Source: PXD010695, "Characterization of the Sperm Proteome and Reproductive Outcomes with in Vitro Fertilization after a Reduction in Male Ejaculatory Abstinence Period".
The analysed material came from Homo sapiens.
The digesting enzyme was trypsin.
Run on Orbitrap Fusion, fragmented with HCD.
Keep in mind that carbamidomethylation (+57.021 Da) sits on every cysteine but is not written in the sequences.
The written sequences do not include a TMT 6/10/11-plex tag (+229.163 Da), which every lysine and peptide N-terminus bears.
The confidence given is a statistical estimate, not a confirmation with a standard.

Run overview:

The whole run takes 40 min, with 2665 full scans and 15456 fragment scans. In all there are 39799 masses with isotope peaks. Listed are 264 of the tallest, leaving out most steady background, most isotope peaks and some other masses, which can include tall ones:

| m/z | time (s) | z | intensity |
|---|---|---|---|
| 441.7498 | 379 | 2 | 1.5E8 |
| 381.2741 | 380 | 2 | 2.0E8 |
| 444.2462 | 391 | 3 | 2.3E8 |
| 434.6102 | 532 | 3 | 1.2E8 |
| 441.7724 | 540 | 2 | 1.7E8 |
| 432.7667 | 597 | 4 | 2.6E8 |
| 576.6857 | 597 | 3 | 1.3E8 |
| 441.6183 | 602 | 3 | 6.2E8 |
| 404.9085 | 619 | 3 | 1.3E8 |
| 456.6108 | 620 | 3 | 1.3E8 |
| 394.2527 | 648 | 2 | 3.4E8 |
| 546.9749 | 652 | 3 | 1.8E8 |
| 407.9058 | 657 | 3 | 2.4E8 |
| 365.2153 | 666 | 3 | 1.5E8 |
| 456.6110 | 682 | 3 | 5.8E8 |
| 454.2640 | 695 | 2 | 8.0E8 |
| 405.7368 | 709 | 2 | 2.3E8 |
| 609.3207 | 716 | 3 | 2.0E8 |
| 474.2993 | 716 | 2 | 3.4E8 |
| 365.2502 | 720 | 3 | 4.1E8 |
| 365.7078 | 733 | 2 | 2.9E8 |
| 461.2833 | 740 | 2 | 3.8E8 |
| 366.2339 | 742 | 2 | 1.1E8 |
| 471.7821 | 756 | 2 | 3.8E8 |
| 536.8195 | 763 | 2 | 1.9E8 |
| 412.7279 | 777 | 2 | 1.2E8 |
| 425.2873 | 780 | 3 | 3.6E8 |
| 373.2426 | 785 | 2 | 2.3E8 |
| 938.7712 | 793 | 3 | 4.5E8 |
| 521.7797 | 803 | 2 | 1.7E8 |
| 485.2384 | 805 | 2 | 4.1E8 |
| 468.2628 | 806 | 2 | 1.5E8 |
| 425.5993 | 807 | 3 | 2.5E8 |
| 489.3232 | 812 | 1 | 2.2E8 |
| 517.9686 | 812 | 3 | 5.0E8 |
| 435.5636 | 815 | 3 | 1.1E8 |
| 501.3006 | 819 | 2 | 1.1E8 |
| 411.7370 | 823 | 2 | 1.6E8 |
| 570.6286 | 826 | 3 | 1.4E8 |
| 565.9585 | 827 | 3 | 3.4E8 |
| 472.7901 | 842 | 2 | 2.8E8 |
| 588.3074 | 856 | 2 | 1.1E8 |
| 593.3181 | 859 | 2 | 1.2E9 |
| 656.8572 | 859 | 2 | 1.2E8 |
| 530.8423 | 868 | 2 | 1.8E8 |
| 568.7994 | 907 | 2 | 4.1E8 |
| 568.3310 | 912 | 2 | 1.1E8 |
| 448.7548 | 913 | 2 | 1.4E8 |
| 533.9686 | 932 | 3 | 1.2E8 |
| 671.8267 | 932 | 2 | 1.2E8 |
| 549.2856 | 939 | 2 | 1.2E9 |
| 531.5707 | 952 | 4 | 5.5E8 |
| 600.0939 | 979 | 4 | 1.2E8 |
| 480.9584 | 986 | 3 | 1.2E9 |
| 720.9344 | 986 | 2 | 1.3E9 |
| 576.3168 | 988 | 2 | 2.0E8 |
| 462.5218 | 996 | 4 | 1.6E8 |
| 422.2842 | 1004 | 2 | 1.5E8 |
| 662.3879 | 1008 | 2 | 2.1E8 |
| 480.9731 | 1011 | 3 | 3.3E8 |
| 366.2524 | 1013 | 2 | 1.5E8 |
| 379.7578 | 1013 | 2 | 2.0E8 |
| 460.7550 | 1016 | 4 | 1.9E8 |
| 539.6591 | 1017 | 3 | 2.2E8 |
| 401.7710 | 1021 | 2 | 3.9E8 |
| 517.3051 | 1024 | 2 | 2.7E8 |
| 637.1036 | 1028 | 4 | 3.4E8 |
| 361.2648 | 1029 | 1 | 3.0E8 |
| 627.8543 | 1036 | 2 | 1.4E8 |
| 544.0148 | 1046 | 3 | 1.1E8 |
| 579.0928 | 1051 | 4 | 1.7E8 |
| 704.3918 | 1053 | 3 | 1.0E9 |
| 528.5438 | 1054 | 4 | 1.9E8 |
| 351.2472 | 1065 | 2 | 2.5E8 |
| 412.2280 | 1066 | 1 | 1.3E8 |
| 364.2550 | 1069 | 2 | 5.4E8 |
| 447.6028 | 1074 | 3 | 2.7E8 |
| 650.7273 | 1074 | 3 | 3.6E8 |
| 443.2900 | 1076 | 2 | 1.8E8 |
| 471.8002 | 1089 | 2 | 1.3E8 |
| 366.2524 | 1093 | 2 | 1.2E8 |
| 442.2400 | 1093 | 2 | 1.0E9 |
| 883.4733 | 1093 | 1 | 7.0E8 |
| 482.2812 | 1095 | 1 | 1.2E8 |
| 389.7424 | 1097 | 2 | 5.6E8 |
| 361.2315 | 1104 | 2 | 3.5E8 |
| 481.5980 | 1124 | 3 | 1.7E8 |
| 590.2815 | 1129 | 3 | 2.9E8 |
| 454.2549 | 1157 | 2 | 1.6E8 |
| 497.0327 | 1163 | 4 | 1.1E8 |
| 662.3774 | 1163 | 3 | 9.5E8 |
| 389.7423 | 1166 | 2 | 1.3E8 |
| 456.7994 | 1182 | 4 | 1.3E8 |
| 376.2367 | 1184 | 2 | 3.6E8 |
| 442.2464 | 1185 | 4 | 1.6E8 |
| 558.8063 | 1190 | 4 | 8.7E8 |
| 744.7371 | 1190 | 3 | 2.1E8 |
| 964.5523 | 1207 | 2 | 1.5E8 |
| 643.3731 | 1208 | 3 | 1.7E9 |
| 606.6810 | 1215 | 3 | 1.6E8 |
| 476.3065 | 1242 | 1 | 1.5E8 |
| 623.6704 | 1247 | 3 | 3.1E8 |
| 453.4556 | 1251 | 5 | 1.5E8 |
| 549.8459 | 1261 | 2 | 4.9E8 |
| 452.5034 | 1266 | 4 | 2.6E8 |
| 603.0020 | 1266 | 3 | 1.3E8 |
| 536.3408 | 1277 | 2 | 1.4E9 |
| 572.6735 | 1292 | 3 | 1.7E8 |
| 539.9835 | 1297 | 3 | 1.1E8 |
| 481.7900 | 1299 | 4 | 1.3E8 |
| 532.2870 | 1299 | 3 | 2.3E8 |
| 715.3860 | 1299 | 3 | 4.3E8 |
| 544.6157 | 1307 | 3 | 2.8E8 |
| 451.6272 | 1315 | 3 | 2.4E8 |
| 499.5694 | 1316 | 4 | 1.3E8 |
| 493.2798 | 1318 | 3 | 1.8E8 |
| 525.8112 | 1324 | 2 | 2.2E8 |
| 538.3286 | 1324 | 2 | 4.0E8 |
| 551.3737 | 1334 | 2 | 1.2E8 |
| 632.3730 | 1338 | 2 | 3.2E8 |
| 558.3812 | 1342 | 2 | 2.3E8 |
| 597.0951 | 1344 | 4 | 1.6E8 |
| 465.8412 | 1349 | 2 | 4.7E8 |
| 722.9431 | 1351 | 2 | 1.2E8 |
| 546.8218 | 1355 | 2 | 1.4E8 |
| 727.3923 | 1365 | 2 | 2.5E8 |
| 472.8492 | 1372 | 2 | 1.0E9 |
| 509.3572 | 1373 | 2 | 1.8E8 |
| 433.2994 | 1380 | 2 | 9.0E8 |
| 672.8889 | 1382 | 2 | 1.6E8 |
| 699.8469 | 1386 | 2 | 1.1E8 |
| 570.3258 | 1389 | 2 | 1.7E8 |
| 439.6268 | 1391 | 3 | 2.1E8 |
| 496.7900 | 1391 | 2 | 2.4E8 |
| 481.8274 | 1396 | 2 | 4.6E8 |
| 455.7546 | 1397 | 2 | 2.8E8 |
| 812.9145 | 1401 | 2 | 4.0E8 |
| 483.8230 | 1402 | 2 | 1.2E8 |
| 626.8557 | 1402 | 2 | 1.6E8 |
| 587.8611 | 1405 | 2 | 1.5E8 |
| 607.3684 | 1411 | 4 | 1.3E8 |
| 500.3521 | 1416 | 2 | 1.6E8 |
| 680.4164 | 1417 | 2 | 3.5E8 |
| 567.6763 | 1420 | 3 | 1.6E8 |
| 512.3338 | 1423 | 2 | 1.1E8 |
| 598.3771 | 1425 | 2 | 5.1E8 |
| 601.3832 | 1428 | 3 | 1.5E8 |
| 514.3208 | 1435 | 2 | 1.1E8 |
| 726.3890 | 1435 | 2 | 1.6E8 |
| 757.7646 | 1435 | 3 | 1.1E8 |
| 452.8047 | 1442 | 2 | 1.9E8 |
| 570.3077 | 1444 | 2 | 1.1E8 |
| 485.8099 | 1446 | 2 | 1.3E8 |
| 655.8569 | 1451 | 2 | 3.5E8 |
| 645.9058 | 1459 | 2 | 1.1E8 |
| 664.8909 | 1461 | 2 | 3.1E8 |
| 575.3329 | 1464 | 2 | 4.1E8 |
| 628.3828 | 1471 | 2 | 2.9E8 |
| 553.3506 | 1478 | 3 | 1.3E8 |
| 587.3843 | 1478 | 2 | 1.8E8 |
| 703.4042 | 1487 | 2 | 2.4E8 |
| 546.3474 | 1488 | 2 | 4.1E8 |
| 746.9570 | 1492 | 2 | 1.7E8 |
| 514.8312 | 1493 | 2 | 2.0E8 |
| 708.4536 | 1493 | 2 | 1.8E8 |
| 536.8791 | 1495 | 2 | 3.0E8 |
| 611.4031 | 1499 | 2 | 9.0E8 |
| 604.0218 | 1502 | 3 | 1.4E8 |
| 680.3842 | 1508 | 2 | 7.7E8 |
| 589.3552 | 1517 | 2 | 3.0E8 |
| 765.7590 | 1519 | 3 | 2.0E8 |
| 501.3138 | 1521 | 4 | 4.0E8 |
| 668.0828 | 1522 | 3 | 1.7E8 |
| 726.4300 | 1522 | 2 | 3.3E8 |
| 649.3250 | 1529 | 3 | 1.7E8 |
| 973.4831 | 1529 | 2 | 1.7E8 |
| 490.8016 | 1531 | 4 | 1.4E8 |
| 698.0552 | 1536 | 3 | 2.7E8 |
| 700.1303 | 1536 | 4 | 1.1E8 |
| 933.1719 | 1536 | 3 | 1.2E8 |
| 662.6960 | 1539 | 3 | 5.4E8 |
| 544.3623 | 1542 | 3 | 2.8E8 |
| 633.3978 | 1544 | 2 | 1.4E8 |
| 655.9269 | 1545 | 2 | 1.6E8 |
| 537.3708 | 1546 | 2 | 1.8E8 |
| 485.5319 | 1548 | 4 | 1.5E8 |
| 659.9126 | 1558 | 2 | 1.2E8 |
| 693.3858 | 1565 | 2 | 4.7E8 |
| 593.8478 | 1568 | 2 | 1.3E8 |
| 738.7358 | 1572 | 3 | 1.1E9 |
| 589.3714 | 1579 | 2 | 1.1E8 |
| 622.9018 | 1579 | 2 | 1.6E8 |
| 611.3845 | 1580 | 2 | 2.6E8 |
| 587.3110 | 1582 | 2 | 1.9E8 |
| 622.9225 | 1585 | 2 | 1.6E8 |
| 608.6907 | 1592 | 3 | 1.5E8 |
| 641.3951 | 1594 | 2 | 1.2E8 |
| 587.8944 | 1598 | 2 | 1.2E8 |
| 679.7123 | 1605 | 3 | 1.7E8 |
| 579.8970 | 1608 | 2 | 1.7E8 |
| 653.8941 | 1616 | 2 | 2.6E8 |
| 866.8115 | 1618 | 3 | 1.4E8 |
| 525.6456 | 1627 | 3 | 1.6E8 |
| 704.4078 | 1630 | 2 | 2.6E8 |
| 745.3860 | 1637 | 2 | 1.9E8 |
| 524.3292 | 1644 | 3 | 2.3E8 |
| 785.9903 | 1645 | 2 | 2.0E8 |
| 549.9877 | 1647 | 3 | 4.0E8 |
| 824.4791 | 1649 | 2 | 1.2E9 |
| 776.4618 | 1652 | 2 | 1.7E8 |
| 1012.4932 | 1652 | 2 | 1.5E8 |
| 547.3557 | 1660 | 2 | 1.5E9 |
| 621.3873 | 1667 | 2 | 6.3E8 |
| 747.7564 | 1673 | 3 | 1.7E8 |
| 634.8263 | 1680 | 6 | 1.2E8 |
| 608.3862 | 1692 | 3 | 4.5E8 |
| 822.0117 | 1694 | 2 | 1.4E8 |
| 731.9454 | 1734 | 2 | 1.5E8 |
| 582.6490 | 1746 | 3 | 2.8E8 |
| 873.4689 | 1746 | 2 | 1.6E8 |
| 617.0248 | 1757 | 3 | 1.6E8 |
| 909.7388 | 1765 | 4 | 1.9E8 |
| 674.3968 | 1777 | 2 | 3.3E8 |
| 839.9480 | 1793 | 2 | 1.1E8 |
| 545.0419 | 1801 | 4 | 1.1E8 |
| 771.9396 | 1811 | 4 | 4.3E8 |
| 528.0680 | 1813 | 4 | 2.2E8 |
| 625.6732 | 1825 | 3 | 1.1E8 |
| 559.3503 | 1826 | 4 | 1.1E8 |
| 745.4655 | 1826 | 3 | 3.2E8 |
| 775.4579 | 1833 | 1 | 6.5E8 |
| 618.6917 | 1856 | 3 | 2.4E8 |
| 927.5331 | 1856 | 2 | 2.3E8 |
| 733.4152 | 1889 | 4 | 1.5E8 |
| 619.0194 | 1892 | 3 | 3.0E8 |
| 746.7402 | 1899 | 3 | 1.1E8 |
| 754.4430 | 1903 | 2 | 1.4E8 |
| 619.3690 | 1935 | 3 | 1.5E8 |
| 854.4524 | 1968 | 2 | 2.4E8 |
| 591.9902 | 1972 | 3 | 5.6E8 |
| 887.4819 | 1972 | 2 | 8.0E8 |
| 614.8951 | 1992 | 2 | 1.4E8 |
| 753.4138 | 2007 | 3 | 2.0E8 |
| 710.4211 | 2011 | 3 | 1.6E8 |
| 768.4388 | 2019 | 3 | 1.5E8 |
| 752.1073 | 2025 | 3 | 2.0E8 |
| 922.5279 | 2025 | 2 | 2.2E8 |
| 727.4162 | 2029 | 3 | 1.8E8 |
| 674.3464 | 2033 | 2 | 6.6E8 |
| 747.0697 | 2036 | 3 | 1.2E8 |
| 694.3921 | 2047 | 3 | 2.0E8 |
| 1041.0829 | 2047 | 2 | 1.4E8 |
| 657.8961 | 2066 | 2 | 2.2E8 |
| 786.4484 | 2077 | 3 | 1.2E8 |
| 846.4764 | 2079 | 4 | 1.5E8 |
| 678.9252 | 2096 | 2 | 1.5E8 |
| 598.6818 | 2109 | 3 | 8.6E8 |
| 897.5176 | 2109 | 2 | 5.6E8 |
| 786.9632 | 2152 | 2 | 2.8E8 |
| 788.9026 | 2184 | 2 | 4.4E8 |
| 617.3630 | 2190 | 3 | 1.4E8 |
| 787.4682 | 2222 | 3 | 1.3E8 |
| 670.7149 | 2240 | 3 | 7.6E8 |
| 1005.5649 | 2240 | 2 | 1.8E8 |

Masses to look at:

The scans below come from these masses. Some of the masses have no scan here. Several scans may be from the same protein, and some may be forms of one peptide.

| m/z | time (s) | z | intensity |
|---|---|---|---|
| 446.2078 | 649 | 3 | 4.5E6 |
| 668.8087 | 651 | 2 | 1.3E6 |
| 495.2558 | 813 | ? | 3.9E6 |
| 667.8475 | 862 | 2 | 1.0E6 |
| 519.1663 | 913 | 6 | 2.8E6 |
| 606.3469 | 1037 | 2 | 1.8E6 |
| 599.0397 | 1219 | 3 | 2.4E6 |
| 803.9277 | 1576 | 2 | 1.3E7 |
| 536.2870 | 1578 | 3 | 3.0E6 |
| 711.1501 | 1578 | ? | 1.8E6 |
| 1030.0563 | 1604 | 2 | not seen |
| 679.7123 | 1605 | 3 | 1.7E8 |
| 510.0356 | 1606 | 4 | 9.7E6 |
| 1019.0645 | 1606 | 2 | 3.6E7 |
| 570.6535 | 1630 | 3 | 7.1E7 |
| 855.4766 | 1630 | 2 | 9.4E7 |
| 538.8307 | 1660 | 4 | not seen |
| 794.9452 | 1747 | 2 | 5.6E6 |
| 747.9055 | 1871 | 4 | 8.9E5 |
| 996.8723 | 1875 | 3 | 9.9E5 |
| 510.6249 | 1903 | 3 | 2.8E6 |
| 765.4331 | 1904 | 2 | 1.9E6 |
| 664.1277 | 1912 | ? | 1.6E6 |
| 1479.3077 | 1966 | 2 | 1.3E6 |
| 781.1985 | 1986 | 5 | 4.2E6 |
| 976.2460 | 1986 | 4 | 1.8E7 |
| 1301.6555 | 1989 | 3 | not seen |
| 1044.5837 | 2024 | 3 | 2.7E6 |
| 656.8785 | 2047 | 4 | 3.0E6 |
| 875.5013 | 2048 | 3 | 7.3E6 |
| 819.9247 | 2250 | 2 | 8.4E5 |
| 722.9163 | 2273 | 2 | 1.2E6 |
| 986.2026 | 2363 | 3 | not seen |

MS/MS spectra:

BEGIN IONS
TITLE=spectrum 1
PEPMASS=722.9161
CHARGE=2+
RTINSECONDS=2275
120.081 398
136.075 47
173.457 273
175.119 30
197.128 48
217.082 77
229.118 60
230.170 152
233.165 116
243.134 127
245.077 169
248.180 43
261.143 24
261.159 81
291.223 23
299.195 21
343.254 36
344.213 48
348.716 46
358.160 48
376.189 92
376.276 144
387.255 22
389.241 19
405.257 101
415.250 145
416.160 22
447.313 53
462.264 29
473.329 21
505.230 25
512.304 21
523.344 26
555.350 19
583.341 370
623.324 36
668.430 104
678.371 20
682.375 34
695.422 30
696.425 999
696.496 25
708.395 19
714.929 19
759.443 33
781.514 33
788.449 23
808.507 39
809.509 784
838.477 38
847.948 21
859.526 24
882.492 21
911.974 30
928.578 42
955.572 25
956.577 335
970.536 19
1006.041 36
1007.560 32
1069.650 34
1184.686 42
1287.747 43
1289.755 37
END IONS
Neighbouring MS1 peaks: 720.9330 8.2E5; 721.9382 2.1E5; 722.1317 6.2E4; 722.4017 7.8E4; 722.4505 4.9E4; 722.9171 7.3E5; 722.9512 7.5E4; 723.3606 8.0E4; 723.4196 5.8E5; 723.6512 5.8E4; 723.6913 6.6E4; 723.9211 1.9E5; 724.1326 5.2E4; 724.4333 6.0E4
Assigned peaks:
mz,ion
261.14,y2
344.21,b1
415.25,b2
512.30,b3
583.34,b4
696.43,b5
809.51,b6
956.58,b7
1184.69,b9
243.13,y2-H2O
358.16,y3-H2O
387.26,a2
555.35,a4
668.43,a5
781.51,a6
928.58,a7
217.08,internal DE-CO
229.12,internal ID
233.17,internal IF-CO
245.08,internal DE
261.16,internal IF
376.19,internal FID
505.23,internal FIDE
120.08,Imm-F
230.17,whole tag
Peptide candidates:
1. NAPAIIFIDEL | fairly confident
2. NAPAIIFIDEI | doubtful
I/L variants: identical fragment masses.
From: Transitional endoplasmic reticulum ATPase (VCP, P55072) (or a close relative)

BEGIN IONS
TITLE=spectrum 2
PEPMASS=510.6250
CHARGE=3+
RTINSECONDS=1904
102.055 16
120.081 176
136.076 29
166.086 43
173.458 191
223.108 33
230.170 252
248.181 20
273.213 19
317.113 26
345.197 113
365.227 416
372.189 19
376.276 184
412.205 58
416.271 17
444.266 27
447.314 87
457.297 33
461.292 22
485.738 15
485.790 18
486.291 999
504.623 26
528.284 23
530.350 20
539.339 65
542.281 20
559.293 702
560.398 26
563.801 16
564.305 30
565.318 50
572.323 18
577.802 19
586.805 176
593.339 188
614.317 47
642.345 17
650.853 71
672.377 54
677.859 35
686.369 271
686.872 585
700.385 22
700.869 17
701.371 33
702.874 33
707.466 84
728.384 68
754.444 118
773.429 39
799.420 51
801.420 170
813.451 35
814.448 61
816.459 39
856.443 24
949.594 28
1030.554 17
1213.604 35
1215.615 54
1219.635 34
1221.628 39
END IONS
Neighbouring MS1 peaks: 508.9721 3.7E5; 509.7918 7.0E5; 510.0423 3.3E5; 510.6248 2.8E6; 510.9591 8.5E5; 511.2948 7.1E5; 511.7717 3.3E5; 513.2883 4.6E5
Assigned peaks:
mz,ion
376.28,y1
447.31,y2
560.40,y3
707.47,y4
486.29,y6++
593.34,y8++
345.20,b1
444.27,b2
559.29,b3
672.38,b4
416.27,a2
504.62,precursor-H2O+++
120.08,Imm-F
230.17,whole tag
Peptide candidates:
1. DVDLEFLAK with a sodium ion in place of a proton (+21.982 Da); the site is not settled | fairly confident
From: Transitional endoplasmic reticulum ATPase (VCP, P55072)

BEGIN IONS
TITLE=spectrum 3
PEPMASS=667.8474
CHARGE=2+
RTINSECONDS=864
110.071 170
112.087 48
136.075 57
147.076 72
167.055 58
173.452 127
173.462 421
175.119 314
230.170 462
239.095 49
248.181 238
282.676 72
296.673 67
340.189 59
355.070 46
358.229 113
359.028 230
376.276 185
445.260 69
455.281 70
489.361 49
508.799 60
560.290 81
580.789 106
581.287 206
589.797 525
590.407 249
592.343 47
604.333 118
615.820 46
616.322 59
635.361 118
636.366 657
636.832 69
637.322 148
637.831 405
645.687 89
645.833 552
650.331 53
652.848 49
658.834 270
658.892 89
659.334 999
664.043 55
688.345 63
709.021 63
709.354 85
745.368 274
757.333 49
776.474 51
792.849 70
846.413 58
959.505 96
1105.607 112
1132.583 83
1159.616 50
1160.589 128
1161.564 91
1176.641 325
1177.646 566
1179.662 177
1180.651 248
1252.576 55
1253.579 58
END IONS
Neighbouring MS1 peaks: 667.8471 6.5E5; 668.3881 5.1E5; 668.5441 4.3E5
Assigned peaks: -
Peptide candidates: not identified

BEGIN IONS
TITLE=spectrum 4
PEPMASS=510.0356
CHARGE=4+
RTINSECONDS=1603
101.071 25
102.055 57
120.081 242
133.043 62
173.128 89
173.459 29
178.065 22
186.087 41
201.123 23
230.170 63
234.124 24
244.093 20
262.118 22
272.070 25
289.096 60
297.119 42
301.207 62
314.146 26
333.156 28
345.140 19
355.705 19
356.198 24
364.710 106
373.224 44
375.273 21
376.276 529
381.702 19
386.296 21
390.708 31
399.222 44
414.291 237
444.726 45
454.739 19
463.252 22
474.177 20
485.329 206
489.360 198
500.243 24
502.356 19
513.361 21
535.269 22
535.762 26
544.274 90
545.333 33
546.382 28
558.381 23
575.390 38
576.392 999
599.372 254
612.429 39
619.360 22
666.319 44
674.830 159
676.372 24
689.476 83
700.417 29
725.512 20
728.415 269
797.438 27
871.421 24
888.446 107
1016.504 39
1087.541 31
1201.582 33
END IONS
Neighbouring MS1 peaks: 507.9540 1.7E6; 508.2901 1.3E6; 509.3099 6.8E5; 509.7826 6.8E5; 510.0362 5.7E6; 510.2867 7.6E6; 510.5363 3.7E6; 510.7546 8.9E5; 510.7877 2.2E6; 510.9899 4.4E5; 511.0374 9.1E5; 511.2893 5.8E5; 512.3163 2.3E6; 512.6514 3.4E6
Assigned peaks:
mz,ion
376.28,y1
489.36,y2
576.39,y3
689.48,y4
301.21,b1
414.29,b2
485.33,b3
599.37,b4
728.42,b5
888.45,b6
1016.50,b7
1087.54,b8
1201.58,b9
558.38,y3-H2O
871.42,b6-NH3
386.30,a2
700.42,a5
173.13,internal IS-CO
186.09,internal AN
201.12,internal IS
234.12,internal NF-CO
244.09,internal NE
262.12,internal NF
289.10,internal CQ
314.15,internal QAN
333.16,internal ANF
474.18,internal CQAN
101.07,Imm-Q
102.06,Imm-E
120.08,Imm-F
133.04,Imm-C(cam)
230.17,whole tag
Peptide candidates:
1. AIANECQANFISIK | confident
From: Transitional endoplasmic reticulum ATPase (VCP, P55072)

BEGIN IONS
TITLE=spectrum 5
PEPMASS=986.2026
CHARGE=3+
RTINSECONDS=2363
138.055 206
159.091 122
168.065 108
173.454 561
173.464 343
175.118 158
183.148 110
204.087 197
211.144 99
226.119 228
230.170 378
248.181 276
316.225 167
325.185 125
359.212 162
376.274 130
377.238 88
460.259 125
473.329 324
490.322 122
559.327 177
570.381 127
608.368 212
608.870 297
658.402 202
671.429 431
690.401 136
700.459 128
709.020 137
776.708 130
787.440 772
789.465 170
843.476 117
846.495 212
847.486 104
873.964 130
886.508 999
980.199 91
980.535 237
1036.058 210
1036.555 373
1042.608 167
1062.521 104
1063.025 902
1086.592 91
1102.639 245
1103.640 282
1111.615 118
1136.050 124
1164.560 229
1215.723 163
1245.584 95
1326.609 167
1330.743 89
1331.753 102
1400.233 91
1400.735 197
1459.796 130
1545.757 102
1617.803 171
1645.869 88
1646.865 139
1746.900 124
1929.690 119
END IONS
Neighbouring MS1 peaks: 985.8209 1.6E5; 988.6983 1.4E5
Assigned peaks:
mz,ion
175.12,y1
316.23,y3++
1102.64,y8
1215.72,y9
608.37,y9++
1330.74,y10
1459.80,y11
1645.87,y12
1746.90,y13
873.96,y13++
1036.06,y16++
359.21,b1
460.26,b2
559.33,b3
658.40,b4
787.44,b5
886.51,b6
1111.62,b8
980.20,precursor-H2O+++
980.54,precursor-NH3+++
325.19,internal VPQ
159.09,Imm-W
230.17,whole tag
608.87,y9++ isotope
1036.56,y16++ isotope
1103.64,y8 isotope
1331.75,y10 isotope
1646.87,y12 isotope
Peptide candidates:
1. ETVVEVPQVTWEDIGGLEDVKR | confident
From: Transitional endoplasmic reticulum ATPase (VCP, P55072)

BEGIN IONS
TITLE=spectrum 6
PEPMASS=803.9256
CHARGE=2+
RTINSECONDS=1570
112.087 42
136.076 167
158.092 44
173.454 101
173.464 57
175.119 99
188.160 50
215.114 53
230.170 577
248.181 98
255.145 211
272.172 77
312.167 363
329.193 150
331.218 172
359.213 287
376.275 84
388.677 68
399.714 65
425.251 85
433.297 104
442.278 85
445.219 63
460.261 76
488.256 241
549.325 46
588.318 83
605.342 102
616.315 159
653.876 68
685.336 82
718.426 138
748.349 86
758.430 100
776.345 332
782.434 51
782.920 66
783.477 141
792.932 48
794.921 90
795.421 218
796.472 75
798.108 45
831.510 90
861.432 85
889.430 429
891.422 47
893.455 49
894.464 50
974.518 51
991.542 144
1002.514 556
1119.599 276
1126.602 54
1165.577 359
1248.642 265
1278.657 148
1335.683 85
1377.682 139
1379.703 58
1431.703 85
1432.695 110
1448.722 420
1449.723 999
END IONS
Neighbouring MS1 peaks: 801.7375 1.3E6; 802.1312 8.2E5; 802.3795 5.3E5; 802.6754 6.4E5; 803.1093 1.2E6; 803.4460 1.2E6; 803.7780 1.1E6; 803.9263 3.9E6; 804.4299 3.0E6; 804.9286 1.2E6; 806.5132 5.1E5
Assigned peaks:
mz,ion
175.12,y1
272.17,y2
329.19,y3
442.28,y4
605.34,y5
718.43,y6
831.51,y7
991.54,y8
1119.60,y9
1248.64,y10
359.21,b1
488.26,b2
616.32,b3
776.35,b4
889.43,b5
1002.51,b6
1165.58,b7
1278.66,b8
1335.68,b9
158.09,y1-NH3
255.15,y2-NH3
312.17,y3-NH3
425.25,y4-NH3
974.52,y8-NH3
331.22,a1
460.26,a2
588.32,a3
748.35,a4
861.43,a5
794.92,precursor-H2O++
795.42,precursor-NH3++
112.09,Imm-R-NH3
136.08,Imm-Y
230.17,whole tag
Peptide candidates:
1. EEQCILYLGPR | confident
From: Peptidyl-prolyl cis-trans isomerase FKBP5 (FKBP5, Q13451)

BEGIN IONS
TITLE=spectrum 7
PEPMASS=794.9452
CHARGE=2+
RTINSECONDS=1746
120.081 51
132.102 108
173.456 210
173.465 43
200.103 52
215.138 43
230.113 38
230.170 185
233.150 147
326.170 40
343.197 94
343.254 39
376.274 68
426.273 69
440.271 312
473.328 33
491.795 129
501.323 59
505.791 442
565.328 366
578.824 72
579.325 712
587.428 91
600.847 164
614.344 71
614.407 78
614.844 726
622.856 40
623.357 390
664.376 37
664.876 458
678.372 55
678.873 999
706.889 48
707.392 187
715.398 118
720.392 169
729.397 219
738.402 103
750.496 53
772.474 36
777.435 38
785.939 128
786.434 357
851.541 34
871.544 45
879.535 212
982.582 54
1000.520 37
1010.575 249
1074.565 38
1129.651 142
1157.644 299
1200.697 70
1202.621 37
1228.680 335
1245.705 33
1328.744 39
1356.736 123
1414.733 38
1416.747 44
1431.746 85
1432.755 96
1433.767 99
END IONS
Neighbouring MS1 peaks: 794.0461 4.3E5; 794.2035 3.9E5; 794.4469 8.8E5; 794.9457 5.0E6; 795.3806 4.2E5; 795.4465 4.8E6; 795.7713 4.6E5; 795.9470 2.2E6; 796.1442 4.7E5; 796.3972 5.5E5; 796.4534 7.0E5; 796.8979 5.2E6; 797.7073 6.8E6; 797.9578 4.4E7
Assigned peaks:
mz,ion
132.10,y1
233.15,y2
587.43,b1
750.50,b2
879.54,b3
1010.58,b4
505.79,b4++
1157.64,b5
1228.68,b6
614.84,b6++
1356.74,b7
678.87,b7++
729.40,b8++
215.14,y2-H2O
343.20,y3-H2O
720.39,b8-H2O++
851.54,a3
982.58,a4
1129.65,a5
1328.74,a7
785.94,precursor-H2O++
786.43,precursor-NH3++
200.10,internal AQ
230.11,internal QT
120.08,Imm-F
230.17,whole tag
Peptide candidates:
1. KYEMFAQTL | confident
From: Transitional endoplasmic reticulum ATPase (VCP, P55072)

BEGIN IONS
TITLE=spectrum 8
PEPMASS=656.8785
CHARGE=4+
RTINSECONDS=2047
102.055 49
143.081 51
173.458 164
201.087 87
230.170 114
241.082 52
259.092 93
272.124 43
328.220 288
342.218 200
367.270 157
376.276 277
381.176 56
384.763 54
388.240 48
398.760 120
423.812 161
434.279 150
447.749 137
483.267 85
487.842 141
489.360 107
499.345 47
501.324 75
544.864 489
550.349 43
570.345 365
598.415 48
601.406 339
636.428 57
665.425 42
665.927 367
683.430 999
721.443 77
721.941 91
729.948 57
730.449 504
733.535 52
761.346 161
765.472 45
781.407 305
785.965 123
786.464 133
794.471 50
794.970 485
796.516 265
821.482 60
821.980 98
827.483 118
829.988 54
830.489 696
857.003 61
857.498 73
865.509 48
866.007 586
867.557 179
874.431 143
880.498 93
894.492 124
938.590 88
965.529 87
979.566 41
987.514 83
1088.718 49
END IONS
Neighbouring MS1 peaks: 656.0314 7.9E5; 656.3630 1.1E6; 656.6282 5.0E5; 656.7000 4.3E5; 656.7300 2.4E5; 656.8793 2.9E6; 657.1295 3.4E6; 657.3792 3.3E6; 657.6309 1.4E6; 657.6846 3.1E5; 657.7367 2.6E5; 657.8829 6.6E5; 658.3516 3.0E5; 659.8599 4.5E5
Assigned peaks:
mz,ion
376.28,y1
733.54,y2
367.27,y2++
423.81,y3++
487.84,y4++
1088.72,y5
544.86,y5++
601.41,y6++
665.93,y7++
730.45,y8++
794.97,y9++
830.49,y10++
866.01,y11++
388.24,b2
501.32,b3
781.41,b5
894.49,b6
965.53,b7
721.44,y8-H2O++
721.94,y8-NH3++
785.97,y9-H2O++
821.48,y10-H2O++
821.98,y10-NH3++
857.00,y11-H2O++
857.50,y11-NH3++
570.35,b4-H3PO4
683.43,b5-H3PO4
796.52,b6-H3PO4
867.56,b7-H3PO4
938.59,b8-H3PO4
143.08,internal AA
201.09,internal AE
241.08,internal EE-H2O
259.09,internal EE
272.12,internal AAE
102.06,Imm-E
230.17,whole tag
786.46,y9-H2O++ isotope
Peptide candidates:
1. SAIS[+79.9663]LLAAEEEINQLKK | confident
From: Mitochondria-eating protein (SPATA18, Q8TC71)

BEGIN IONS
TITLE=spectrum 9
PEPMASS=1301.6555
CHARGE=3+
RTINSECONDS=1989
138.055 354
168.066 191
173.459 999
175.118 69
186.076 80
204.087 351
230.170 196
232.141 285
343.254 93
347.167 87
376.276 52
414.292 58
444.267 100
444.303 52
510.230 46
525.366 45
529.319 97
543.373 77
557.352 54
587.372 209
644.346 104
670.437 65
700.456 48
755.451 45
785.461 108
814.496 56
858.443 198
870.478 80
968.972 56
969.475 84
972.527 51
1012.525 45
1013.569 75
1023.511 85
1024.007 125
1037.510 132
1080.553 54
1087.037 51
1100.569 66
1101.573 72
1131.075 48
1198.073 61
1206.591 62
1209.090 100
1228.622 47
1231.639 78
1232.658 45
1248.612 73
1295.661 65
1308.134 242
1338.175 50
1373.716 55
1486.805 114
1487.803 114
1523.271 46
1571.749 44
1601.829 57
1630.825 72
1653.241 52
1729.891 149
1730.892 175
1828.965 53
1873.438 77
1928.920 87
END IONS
Assigned peaks:
mz,ion
175.12,y1
1231.64,y11
1373.72,y13
1486.81,y14
1601.83,y15
1729.89,y17
1828.97,y18
1080.55,y21++
1131.08,y22++
343.25,b1
414.29,b2
529.32,b3
644.35,b4
858.44,b6
1100.57,b8
1228.62,b9
968.97,b16++
1037.51,b17++
1087.04,b18++
1571.75,b28-H2O++
1295.66,precursor-NH3+++
230.17,whole tag
969.48,b16++ isotope
1101.57,b8 isotope
1487.80,y14 isotope
1730.89,y17 isotope
Peptide candidates:
1. LADDVDLEQVANETHGHVGADLAALCSEAALQAIR at M+1 | fairly confident
From: Transitional endoplasmic reticulum ATPase (VCP, P55072)

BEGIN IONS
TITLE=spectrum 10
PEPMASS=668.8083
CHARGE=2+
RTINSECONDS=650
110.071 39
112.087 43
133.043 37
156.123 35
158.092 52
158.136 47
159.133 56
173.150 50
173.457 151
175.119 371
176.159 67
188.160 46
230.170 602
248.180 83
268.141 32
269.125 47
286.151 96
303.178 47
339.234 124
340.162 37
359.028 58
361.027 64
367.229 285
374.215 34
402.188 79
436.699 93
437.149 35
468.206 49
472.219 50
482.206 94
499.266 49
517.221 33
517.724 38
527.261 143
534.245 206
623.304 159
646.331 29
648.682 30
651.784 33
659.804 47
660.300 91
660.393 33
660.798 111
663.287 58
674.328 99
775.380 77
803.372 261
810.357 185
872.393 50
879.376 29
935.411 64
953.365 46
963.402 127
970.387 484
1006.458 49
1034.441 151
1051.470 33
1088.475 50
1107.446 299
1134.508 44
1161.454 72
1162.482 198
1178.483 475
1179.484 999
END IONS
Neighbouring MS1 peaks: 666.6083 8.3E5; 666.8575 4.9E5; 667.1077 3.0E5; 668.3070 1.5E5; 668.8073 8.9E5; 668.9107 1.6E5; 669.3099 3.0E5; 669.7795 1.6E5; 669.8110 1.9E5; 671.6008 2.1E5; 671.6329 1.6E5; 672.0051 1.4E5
Assigned peaks:
mz,ion
175.12,y1
303.18,y2
374.22,y3
534.25,y4
663.29,y5
810.36,y6
970.39,y7
367.23,b1
527.26,b2
674.33,b3
803.37,b4
402.19,b4++
963.40,b5
482.21,b5++
1034.44,b6
517.72,b6++
158.09,y1-NH3
286.15,y2-NH3
517.22,y4-NH3
953.37,y7-NH3
339.23,a1
499.27,a2
646.33,a3
775.38,a4
935.41,a5
659.80,precursor-H2O++
660.30,precursor-NH3++
437.15,internal CFE
110.07,Imm-H
112.09,Imm-R-NH3
133.04,Imm-C(cam)
230.17,whole tag
660.80,precursor-NH3++ isotope
Peptide candidates:
1. HCFECAQR | confident
From: Arf-GAP domain and FG repeat-containing protein 2 (AGFG2, O95081)

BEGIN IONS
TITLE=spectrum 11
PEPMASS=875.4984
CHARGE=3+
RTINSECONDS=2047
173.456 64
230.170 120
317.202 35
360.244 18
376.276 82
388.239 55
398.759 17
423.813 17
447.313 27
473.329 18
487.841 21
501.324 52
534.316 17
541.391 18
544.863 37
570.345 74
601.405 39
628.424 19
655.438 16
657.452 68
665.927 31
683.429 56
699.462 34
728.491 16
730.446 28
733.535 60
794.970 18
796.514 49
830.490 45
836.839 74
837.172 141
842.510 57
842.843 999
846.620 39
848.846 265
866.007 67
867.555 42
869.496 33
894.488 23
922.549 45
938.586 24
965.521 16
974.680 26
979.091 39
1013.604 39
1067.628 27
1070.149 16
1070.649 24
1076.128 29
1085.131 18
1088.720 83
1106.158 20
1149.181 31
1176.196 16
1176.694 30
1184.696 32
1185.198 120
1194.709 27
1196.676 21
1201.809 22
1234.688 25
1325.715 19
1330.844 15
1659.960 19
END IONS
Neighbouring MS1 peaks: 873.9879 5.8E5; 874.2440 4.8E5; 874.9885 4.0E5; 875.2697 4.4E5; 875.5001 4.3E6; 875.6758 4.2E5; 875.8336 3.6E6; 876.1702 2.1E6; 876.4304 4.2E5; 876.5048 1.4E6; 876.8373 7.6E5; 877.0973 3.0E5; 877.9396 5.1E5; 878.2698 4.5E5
Same neutral mass as scan 8, at another charge and at about the same time. Shared peaks include that scan's y5, y5++, y6++, y7++, y8++, y9++, y10++ and y11++.
Assigned peaks:
mz,ion
376.28,y1
733.54,y2
846.62,y3
423.81,y3++
974.68,y4
487.84,y4++
1088.72,y5
544.86,y5++
1201.81,y6
601.41,y6++
1330.84,y7
665.93,y7++
730.45,y8++
794.97,y9++
1659.96,y10
830.49,y10++
866.01,y11++
922.55,y12++
979.09,y13++
317.20,b1
388.24,b2
501.32,b3
894.49,b6
965.52,b7
1013.60,y14-H3PO4++
1070.15,y15-H3PO4++
570.35,b4-H3PO4
683.43,b5-H3PO4
796.51,b6-H3PO4
867.56,b7-H3PO4
938.59,b8-H3PO4
1067.63,b9-H3PO4
1196.68,b10-H3PO4
1325.72,b11-H3PO4
1076.13,b16-H3PO4++
360.24,a2
473.33,a3
842.84,precursor-H3PO4+++
869.50,precursor-H2O+++
230.17,whole tag
1070.65,y15-H3PO4++ isotope
Peptide candidates:
1. SAIS[+79.9663]LLAAEEEINQLKK | confident
From: Mitochondria-eating protein (SPATA18, Q8TC71)

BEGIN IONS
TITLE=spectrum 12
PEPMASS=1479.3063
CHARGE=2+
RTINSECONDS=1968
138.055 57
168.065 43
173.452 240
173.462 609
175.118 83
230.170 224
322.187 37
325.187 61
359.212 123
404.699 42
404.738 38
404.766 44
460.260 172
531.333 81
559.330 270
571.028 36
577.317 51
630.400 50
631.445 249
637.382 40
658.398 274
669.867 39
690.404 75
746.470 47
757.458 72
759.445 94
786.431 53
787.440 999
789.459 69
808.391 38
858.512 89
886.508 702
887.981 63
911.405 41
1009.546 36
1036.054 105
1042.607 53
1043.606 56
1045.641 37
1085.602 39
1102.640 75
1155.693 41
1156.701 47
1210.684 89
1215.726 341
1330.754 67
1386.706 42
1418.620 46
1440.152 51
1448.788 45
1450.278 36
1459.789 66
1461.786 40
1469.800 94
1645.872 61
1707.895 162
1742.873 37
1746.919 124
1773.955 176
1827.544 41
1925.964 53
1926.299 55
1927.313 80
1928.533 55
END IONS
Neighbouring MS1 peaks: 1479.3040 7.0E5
Assigned peaks:
mz,ion
175.12,y1
631.45,y3
746.47,y4
1102.64,y8
1215.73,y9
1330.75,y10
1459.79,y11
1645.87,y12
1746.92,y13
1036.05,y16++
359.21,b1
460.26,b2
559.33,b3
658.40,b4
787.44,b5
886.51,b6
1210.68,b9
531.33,a3
630.40,a4
759.45,a5
858.51,a6
1469.80,precursor-H2O++
325.19,internal VPQ
230.17,whole tag
Peptide candidates:
1. ETVVEVPQVTWEDIGGLEDVKR at M+1 | confident
From: Transitional endoplasmic reticulum ATPase (VCP, P55072)

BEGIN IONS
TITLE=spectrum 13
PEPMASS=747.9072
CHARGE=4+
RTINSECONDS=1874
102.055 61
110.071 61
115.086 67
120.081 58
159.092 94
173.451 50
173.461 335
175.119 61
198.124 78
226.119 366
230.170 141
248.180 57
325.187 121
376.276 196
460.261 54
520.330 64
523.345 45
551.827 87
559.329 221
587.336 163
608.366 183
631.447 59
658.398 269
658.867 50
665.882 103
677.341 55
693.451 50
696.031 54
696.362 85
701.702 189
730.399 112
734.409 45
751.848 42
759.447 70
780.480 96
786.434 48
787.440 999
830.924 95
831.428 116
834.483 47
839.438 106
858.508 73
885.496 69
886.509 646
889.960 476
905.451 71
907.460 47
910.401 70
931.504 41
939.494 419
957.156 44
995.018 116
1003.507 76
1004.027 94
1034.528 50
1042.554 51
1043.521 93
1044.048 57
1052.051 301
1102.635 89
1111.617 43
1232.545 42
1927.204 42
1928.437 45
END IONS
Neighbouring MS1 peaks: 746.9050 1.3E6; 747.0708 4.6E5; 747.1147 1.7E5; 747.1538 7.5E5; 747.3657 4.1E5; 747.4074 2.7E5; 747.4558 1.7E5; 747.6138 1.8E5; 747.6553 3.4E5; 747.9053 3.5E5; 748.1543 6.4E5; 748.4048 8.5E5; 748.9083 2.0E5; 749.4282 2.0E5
Against scan 5, the neutral mass is about 32.01 Da heavier. Recurring here: that scan's b3, b4, b5, b6, b8, y1, y8 and y9++. Moved by the same mass, divided by the ion's charge: scan 5's y13++ to 889.96, y16++ to 1052.05.
Assigned peaks:
mz,ion
175.12,y1
631.45,y3
1102.64,y8
551.83,y8++
608.37,y9++
665.88,y10++
730.40,y11++
839.44,y12++
889.96,y13++
939.49,y14++
1052.05,y16++
701.70,y16+++
460.26,b2
559.33,b3
658.40,b4
787.44,b5
886.51,b6
1111.62,b8
830.92,y12-NH3++
995.02,y15-NH3++
759.45,a5
858.51,a6
198.12,internal PQ-CO
226.12,internal PQ
325.19,internal VPQ
102.06,Imm-E
159.09,Imm-W
230.17,whole tag
831.43,y12-NH3++ isotope
Peptide candidates:
1. ETVVEVPQVTW[+31.9898]EDIGGLEDVKR | fairly confident
From: Transitional endoplasmic reticulum ATPase (VCP, P55072)

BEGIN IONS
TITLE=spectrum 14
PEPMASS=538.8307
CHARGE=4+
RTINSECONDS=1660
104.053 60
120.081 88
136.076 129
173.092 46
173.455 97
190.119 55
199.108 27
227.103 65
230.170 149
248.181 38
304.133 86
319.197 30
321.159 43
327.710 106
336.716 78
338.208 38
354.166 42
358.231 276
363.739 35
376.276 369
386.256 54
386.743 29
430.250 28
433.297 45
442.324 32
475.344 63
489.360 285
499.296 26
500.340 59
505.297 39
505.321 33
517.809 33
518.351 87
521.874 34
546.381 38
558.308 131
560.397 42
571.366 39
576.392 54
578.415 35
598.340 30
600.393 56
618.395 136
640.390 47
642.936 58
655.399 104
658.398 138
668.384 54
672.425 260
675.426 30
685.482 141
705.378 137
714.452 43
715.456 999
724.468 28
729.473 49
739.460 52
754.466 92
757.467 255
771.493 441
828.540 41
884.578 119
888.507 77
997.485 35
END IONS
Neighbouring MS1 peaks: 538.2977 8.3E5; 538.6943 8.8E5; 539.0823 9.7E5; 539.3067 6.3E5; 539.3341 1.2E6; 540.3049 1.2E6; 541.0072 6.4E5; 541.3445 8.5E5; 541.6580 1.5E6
Assigned peaks:
mz,ion
376.28,y1
475.34,y2
685.48,y4
521.87,y5++
578.42,y6++
642.94,y7++
724.47,y8++
430.25,b2
558.31,b3
705.38,b4
997.49,b6
715.46,y8-H2O++
600.39,internal EIK
120.08,Imm-F
136.08,Imm-Y
230.17,whole tag
Peptide candidates:
1. EAQFYEIKPLVK | confident
From: BTB/POZ domain-containing protein KCTD14 (KCTD14, Q9BQ13)

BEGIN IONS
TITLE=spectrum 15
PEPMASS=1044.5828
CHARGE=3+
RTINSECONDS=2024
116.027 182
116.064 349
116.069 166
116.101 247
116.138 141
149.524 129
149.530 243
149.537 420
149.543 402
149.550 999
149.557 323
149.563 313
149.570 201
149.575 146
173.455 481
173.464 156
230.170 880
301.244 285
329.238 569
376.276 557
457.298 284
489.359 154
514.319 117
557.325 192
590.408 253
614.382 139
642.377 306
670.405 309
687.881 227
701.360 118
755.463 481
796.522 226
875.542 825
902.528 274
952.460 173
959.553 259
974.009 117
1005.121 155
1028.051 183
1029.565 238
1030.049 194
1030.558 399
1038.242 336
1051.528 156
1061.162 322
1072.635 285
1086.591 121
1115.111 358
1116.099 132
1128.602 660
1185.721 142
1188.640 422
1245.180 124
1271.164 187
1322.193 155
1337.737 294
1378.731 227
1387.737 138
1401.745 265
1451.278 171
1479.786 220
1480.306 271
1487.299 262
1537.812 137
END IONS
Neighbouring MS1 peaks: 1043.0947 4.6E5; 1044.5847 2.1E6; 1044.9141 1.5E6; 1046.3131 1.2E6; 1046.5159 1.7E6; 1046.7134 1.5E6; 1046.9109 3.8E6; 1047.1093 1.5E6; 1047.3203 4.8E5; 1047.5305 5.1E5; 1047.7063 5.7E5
Assigned peaks:
mz,ion
376.28,y1
489.36,y2
590.41,y3
875.54,y6
687.88,y11++
1030.05,y18++
1086.59,y19++
1115.11,y20++
1188.64,y21++
1245.18,y22++
1401.75,y25++
329.24,b1
457.30,b2
514.32,b3
642.38,b4
755.46,b5
902.53,b6
959.55,b7
1072.64,b8
1185.72,b9
1128.60,b20++
1271.16,b23++
301.24,a1
614.38,a4
1038.24,precursor-H2O+++
230.17,whole tag
1030.56,y18++ isotope
Peptide candidates:
1. VQGQLFGILTAAAQEGGRNDGVETIK at M+1 | confident
From: Mitochondria-eating protein (SPATA18, Q8TC71)

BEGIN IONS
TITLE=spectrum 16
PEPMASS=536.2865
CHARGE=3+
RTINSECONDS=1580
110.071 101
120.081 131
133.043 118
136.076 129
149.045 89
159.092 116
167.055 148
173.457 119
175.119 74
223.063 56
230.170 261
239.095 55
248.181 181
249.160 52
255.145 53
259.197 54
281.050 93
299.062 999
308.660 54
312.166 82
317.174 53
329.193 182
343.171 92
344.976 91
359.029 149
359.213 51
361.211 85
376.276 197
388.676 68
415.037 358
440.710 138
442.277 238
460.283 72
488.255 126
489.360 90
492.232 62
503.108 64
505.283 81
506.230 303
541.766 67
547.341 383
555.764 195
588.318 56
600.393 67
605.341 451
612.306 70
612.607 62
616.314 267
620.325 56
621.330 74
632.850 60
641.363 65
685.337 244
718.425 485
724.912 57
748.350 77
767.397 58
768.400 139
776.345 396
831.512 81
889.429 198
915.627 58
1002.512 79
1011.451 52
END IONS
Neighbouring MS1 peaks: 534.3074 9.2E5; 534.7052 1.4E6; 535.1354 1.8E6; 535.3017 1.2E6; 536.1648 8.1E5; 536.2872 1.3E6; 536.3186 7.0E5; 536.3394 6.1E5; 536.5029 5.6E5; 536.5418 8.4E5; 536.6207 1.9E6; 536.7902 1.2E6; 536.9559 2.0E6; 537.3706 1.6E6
Same neutral mass as scan 6, in a different charge state and at about the same time. The peaks in common include that scan's b5, b6, y1, y3, y4, y5, y6 and y7.
Assigned peaks:
mz,ion
175.12,y1
329.19,y3
442.28,y4
605.34,y5
718.43,y6
831.51,y7
359.21,b1
488.26,b2
616.31,b3
776.35,b4
889.43,b5
1002.51,b6
255.15,y2-NH3
312.17,y3-NH3
588.32,a3
748.35,a4
133.04,Imm-C(cam)
136.08,Imm-Y
230.17,whole tag
Peptide candidates:
1. EEQCILYLGPR | confident
From: Peptidyl-prolyl cis-trans isomerase FKBP5 (FKBP5, Q13451)

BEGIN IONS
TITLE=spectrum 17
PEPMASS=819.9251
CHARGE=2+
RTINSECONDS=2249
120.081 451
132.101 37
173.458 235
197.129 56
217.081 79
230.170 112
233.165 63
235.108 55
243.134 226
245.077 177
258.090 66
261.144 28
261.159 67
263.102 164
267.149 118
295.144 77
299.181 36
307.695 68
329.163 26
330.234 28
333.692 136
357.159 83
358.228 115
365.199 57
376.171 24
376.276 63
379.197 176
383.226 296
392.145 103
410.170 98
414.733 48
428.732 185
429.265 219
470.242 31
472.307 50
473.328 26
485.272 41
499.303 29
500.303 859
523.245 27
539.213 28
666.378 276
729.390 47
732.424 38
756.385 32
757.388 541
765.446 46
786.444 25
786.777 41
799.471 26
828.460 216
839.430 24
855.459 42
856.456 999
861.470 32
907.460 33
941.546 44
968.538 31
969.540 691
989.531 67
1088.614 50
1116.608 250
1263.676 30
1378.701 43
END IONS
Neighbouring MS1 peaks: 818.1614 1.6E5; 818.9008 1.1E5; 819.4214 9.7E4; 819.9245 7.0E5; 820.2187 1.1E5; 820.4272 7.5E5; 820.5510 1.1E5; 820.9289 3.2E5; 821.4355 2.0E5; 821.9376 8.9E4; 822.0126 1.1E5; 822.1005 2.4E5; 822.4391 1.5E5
Assigned peaks:
mz,ion
132.10,y1
261.14,y2
376.17,y3
523.25,y4
358.23,b1
429.27,b2
500.30,b3
757.39,b5
856.46,b6
969.54,b7
1116.61,b8
1263.68,b9
1378.70,b10
243.13,y2-H2O
839.43,b6-NH3
330.23,a1
472.31,a3
729.39,a5
828.46,a6
941.55,a7
1088.61,a8
217.08,internal DE-CO
233.17,internal LF-CO
235.11,internal FD-CO
245.08,internal DE
258.09,internal PC
261.16,internal LF
263.10,internal FD
267.15,internal FF-CO
295.14,internal FF
357.16,internal PCV
392.15,internal FDE
410.17,internal FFD
470.24,internal PCVL
539.21,internal FFDE
120.08,Imm-F
230.17,whole tag
Peptide candidates:
1. QAAPCVLFFDEL | confident
From: Transitional endoplasmic reticulum ATPase (VCP, P55072)

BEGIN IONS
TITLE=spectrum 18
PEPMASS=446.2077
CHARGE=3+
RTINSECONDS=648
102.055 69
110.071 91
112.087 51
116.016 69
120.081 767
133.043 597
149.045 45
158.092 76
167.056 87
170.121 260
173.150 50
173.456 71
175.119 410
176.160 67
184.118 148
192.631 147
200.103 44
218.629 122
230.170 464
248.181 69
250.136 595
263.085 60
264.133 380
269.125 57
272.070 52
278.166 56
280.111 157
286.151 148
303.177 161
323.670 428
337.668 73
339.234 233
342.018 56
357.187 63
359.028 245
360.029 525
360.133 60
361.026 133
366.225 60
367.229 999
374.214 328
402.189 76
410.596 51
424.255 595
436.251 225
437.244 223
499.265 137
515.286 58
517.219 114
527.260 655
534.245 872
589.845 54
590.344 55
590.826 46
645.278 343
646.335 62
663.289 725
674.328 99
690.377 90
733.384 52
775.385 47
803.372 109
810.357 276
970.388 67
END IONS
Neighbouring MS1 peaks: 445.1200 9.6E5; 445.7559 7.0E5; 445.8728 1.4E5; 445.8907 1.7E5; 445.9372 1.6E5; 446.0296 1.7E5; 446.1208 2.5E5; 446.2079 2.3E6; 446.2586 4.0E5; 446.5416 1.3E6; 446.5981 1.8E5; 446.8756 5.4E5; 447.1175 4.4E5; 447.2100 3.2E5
Same neutral mass as scan 10, in a different charge state and at about the same time. The peaks in common include scan 10's b4++, y1, y2, y3, y4, y5, y6 and y7.
Assigned peaks:
mz,ion
175.12,y1
303.18,y2
374.21,y3
534.25,y4
663.29,y5
810.36,y6
970.39,y7
367.23,b1
184.12,b1++
527.26,b2
264.13,b2++
674.33,b3
337.67,b3++
803.37,b4
402.19,b4++
158.09,y1-NH3
286.15,y2-NH3
357.19,y3-NH3
517.22,y4-NH3
645.28,y5-H2O
339.23,a1
499.27,a2
646.34,a3
200.10,internal AQ
360.13,internal CAQ
102.06,Imm-E
110.07,Imm-H
112.09,Imm-R-NH3
120.08,Imm-F
133.04,Imm-C(cam)
230.17,whole tag
Peptide candidates:
1. HCFECAQR | confident
From: Arf-GAP domain and FG repeat-containing protein 2 (AGFG2, O95081)

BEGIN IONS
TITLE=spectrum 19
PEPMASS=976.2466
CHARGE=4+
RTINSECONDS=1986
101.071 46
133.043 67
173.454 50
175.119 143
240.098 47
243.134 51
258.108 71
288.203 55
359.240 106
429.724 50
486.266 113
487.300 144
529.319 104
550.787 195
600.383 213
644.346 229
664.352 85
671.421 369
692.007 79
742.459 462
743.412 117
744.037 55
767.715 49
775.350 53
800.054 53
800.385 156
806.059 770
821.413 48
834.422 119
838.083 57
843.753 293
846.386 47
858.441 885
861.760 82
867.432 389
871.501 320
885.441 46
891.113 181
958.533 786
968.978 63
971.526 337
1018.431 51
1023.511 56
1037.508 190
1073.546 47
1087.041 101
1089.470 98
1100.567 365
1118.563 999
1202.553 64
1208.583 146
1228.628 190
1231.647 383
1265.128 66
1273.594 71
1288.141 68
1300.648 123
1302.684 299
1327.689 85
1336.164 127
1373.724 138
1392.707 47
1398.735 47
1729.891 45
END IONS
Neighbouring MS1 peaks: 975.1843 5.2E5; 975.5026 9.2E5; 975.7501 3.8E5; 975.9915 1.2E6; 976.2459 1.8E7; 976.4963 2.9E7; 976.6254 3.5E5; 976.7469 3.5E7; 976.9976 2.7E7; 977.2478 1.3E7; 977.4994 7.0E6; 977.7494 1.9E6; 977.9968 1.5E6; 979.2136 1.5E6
Assigned peaks:
mz,ion
175.12,y1
288.20,y2
359.24,y3
487.30,y4
600.38,y5
671.42,y6
742.46,y7
871.50,y8
958.53,y9
1118.56,y10
1231.65,y11
1302.68,y12
1373.72,y13
1729.89,y17
1288.14,y25++
529.32,b3
644.35,b4
743.41,b5
858.44,b6
971.53,b7
1100.57,b8
1228.63,b9
1327.69,b10
1398.74,b11
968.98,b16++
1037.51,b17++
692.01,b17+++
1087.04,b18++
744.04,b19+++
767.72,b20+++
1208.58,b21++
806.06,b21+++
1265.13,b22++
843.75,b22+++
1300.65,b23++
867.43,b23+++
1336.16,b24++
891.11,b24+++
1392.71,b25++
240.10,internal EQ-H2O
243.13,internal LE
258.11,internal EQ
101.07,Imm-Q
133.04,Imm-C(cam)
Peptide candidates:
1. LADDVDLEQVANETHGHVGADLAALCSEAALQAIR | confident
From: Transitional endoplasmic reticulum ATPase (VCP, P55072)

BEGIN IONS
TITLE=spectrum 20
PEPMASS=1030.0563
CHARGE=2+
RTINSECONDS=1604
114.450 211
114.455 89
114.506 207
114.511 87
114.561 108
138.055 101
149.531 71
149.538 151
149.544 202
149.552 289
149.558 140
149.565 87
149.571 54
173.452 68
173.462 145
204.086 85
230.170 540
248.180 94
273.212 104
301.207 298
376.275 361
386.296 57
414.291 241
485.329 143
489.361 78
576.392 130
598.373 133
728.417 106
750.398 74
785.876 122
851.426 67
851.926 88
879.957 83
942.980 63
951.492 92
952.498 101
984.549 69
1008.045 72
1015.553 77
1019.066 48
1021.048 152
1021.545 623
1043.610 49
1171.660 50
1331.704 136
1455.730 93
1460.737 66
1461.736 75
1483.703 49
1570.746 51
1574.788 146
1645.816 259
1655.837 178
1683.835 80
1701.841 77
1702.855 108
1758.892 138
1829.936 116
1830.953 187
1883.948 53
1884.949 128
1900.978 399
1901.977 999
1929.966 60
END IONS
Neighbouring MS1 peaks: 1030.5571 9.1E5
Assigned peaks: -
Peptide candidates: no peptide assigned

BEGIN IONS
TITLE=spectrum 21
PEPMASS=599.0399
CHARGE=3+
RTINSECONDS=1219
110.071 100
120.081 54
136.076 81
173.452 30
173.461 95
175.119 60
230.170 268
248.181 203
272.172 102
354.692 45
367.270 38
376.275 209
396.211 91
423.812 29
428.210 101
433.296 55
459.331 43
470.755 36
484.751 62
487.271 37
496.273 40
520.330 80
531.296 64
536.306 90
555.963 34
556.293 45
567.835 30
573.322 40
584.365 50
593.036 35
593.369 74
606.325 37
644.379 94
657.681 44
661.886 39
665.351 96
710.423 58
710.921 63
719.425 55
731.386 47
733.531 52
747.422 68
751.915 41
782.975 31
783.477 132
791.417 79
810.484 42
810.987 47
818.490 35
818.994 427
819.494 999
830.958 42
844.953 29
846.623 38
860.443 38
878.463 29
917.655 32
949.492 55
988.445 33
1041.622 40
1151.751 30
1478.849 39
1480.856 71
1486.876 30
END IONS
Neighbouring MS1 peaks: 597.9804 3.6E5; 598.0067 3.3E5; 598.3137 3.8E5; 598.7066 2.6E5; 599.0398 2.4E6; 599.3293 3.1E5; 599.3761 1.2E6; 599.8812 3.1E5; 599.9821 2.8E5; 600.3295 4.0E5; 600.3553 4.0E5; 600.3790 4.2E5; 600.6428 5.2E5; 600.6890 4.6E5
Assigned peaks:
mz,ion
376.28,y1
733.53,y2
367.27,y2++
846.62,y3
423.81,y3++
917.66,y4
459.33,y4++
1151.75,y6
573.32,b4
731.39,b6
878.46,b7
949.49,b8
710.42,b10++
556.29,b4-NH3
860.44,b7-H2O
593.04,precursor-H2O+++
593.37,precursor-NH3+++
120.08,Imm-F
230.17,whole tag
710.92,b10++ isotope
Peptide candidates:
1. GGQTASFALKK | confident
From: GTP-binding protein 1 (GTPBP1, O00178)

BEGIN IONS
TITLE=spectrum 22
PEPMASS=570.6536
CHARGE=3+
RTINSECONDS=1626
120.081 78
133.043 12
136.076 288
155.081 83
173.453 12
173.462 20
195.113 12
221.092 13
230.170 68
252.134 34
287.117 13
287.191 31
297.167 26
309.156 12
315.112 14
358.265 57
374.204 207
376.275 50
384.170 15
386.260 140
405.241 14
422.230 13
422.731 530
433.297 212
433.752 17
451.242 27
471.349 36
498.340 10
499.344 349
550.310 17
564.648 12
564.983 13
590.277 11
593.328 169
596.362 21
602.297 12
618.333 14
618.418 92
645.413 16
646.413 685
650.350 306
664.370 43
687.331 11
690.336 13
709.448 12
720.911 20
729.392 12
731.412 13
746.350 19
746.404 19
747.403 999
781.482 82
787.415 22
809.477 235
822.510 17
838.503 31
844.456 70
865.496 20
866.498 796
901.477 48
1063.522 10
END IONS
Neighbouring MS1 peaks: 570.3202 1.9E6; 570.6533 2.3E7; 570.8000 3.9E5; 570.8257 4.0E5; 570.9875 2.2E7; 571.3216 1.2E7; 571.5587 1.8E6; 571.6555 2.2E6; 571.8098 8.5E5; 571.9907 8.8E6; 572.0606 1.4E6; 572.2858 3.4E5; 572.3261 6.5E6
Assigned peaks:
mz,ion
376.28,y1
433.30,y2
593.33,y3
297.17,y3++
650.35,y4
747.40,y5
374.20,y5++
844.46,y6
422.73,y6++
901.48,y7
451.24,y7++
287.19,b1
386.26,b2
499.34,b3
646.41,b4
809.48,b5
866.50,b6
358.27,a2
471.35,a3
618.42,a4
781.48,a5
838.50,a6
564.65,precursor-H2O+++
564.98,precursor-NH3+++
155.08,internal GP
195.11,internal PP
221.09,internal YG
252.13,internal GPP
309.16,internal GPPG
315.11,internal PGC
120.08,Imm-F
133.04,Imm-C(cam)
136.08,Imm-Y
230.17,whole tag
Peptide candidates:
1. GVLFYGPPGCGK | confident
From: Transitional endoplasmic reticulum ATPase (VCP, P55072)

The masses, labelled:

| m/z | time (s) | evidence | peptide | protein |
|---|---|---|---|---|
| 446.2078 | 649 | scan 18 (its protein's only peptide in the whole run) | HCFECAQR | AGFG2 (rests on one peptide) |
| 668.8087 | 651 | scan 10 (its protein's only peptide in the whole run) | HCFECAQR | AGFG2 (rests on one peptide) |
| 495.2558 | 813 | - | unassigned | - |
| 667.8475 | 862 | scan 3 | unassigned | - |
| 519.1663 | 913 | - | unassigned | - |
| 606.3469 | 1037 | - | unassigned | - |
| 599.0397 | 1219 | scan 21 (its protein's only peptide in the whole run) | GGQTASFALKK | GTPBP1 (rests on one peptide) |
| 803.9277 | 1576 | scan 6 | EEQCILYLGPR | FKBP5 |
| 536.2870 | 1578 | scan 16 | EEQCILYLGPR | FKBP5 |
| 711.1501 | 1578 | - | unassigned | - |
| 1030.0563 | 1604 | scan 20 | unassigned | - |
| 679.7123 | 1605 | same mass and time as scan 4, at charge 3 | AIANECQANFISIK | VCP |
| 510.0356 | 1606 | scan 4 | AIANECQANFISIK | VCP |
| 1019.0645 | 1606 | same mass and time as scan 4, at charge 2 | AIANECQANFISIK | VCP |
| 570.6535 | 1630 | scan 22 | GVLFYGPPGCGK | VCP |
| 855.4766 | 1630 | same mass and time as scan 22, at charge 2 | GVLFYGPPGCGK | VCP |
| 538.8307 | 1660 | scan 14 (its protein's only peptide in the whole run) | EAQFYEIKPLVK | KCTD14 (rests on one peptide) |
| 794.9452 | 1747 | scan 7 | KYEMFAQTL | VCP |
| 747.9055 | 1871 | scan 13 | ETVVEVPQVTW[+31.9898]EDIGGLEDVKR | VCP |
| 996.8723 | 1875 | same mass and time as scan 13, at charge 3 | ETVVEVPQVTW[+31.9898]EDIGGLEDVKR | VCP |
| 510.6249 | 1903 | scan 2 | DVDLEFLAK with a sodium ion in place of a proton (+21.982 Da) (unlocalised) | VCP |
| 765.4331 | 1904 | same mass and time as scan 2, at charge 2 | DVDLEFLAK plus a sodium ion in place of a proton (+21.982 Da), site not determined | VCP |
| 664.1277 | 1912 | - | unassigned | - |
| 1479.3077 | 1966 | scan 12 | ETVVEVPQVTWEDIGGLEDVKR at M+1 | VCP |
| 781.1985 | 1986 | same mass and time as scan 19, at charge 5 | LADDVDLEQVANETHGHVGADLAALCSEAALQAIR | VCP |
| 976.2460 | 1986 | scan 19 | LADDVDLEQVANETHGHVGADLAALCSEAALQAIR | VCP |
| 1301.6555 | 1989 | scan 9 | LADDVDLEQVANETHGHVGADLAALCSEAALQAIR at M+1 | VCP |
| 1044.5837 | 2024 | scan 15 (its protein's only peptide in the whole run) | VQGQLFGILTAAAQEGGRNDGVETIK at M+1 | SPATA18 (rests on one peptide) |
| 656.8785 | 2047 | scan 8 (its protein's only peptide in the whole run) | SAIS[+79.9663]LLAAEEEINQLKK | SPATA18 (rests on one peptide) |
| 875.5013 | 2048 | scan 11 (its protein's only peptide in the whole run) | SAIS[+79.9663]LLAAEEEINQLKK | SPATA18 (rests on one peptide) |
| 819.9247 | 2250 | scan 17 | QAAPCVLFFDEL | VCP |
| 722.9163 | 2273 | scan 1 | NAPAIIFIDEL | VCP (or a close relative) |
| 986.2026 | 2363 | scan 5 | ETVVEVPQVTWEDIGGLEDVKR | VCP |

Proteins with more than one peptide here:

- Scans 1, 2, 4, 5, 7, 9, 12, 13, 17, 19 and 22: 8 peptides of Transitional endoplasmic reticulum ATPase (VCP, P55072). These scans cover residues 296-306, 390-424, 466-487, 513-524, 530-543, 568-579, 669-677 and 754-762 of its 806 residues. 1 of the peptides could also come from a close relative.
- Scans 8, 11 and 15: 2 peptides of Mitochondria-eating protein (SPATA18, Q8TC71). These scans cover residues 50-75 and 156-172 of its 538 residues.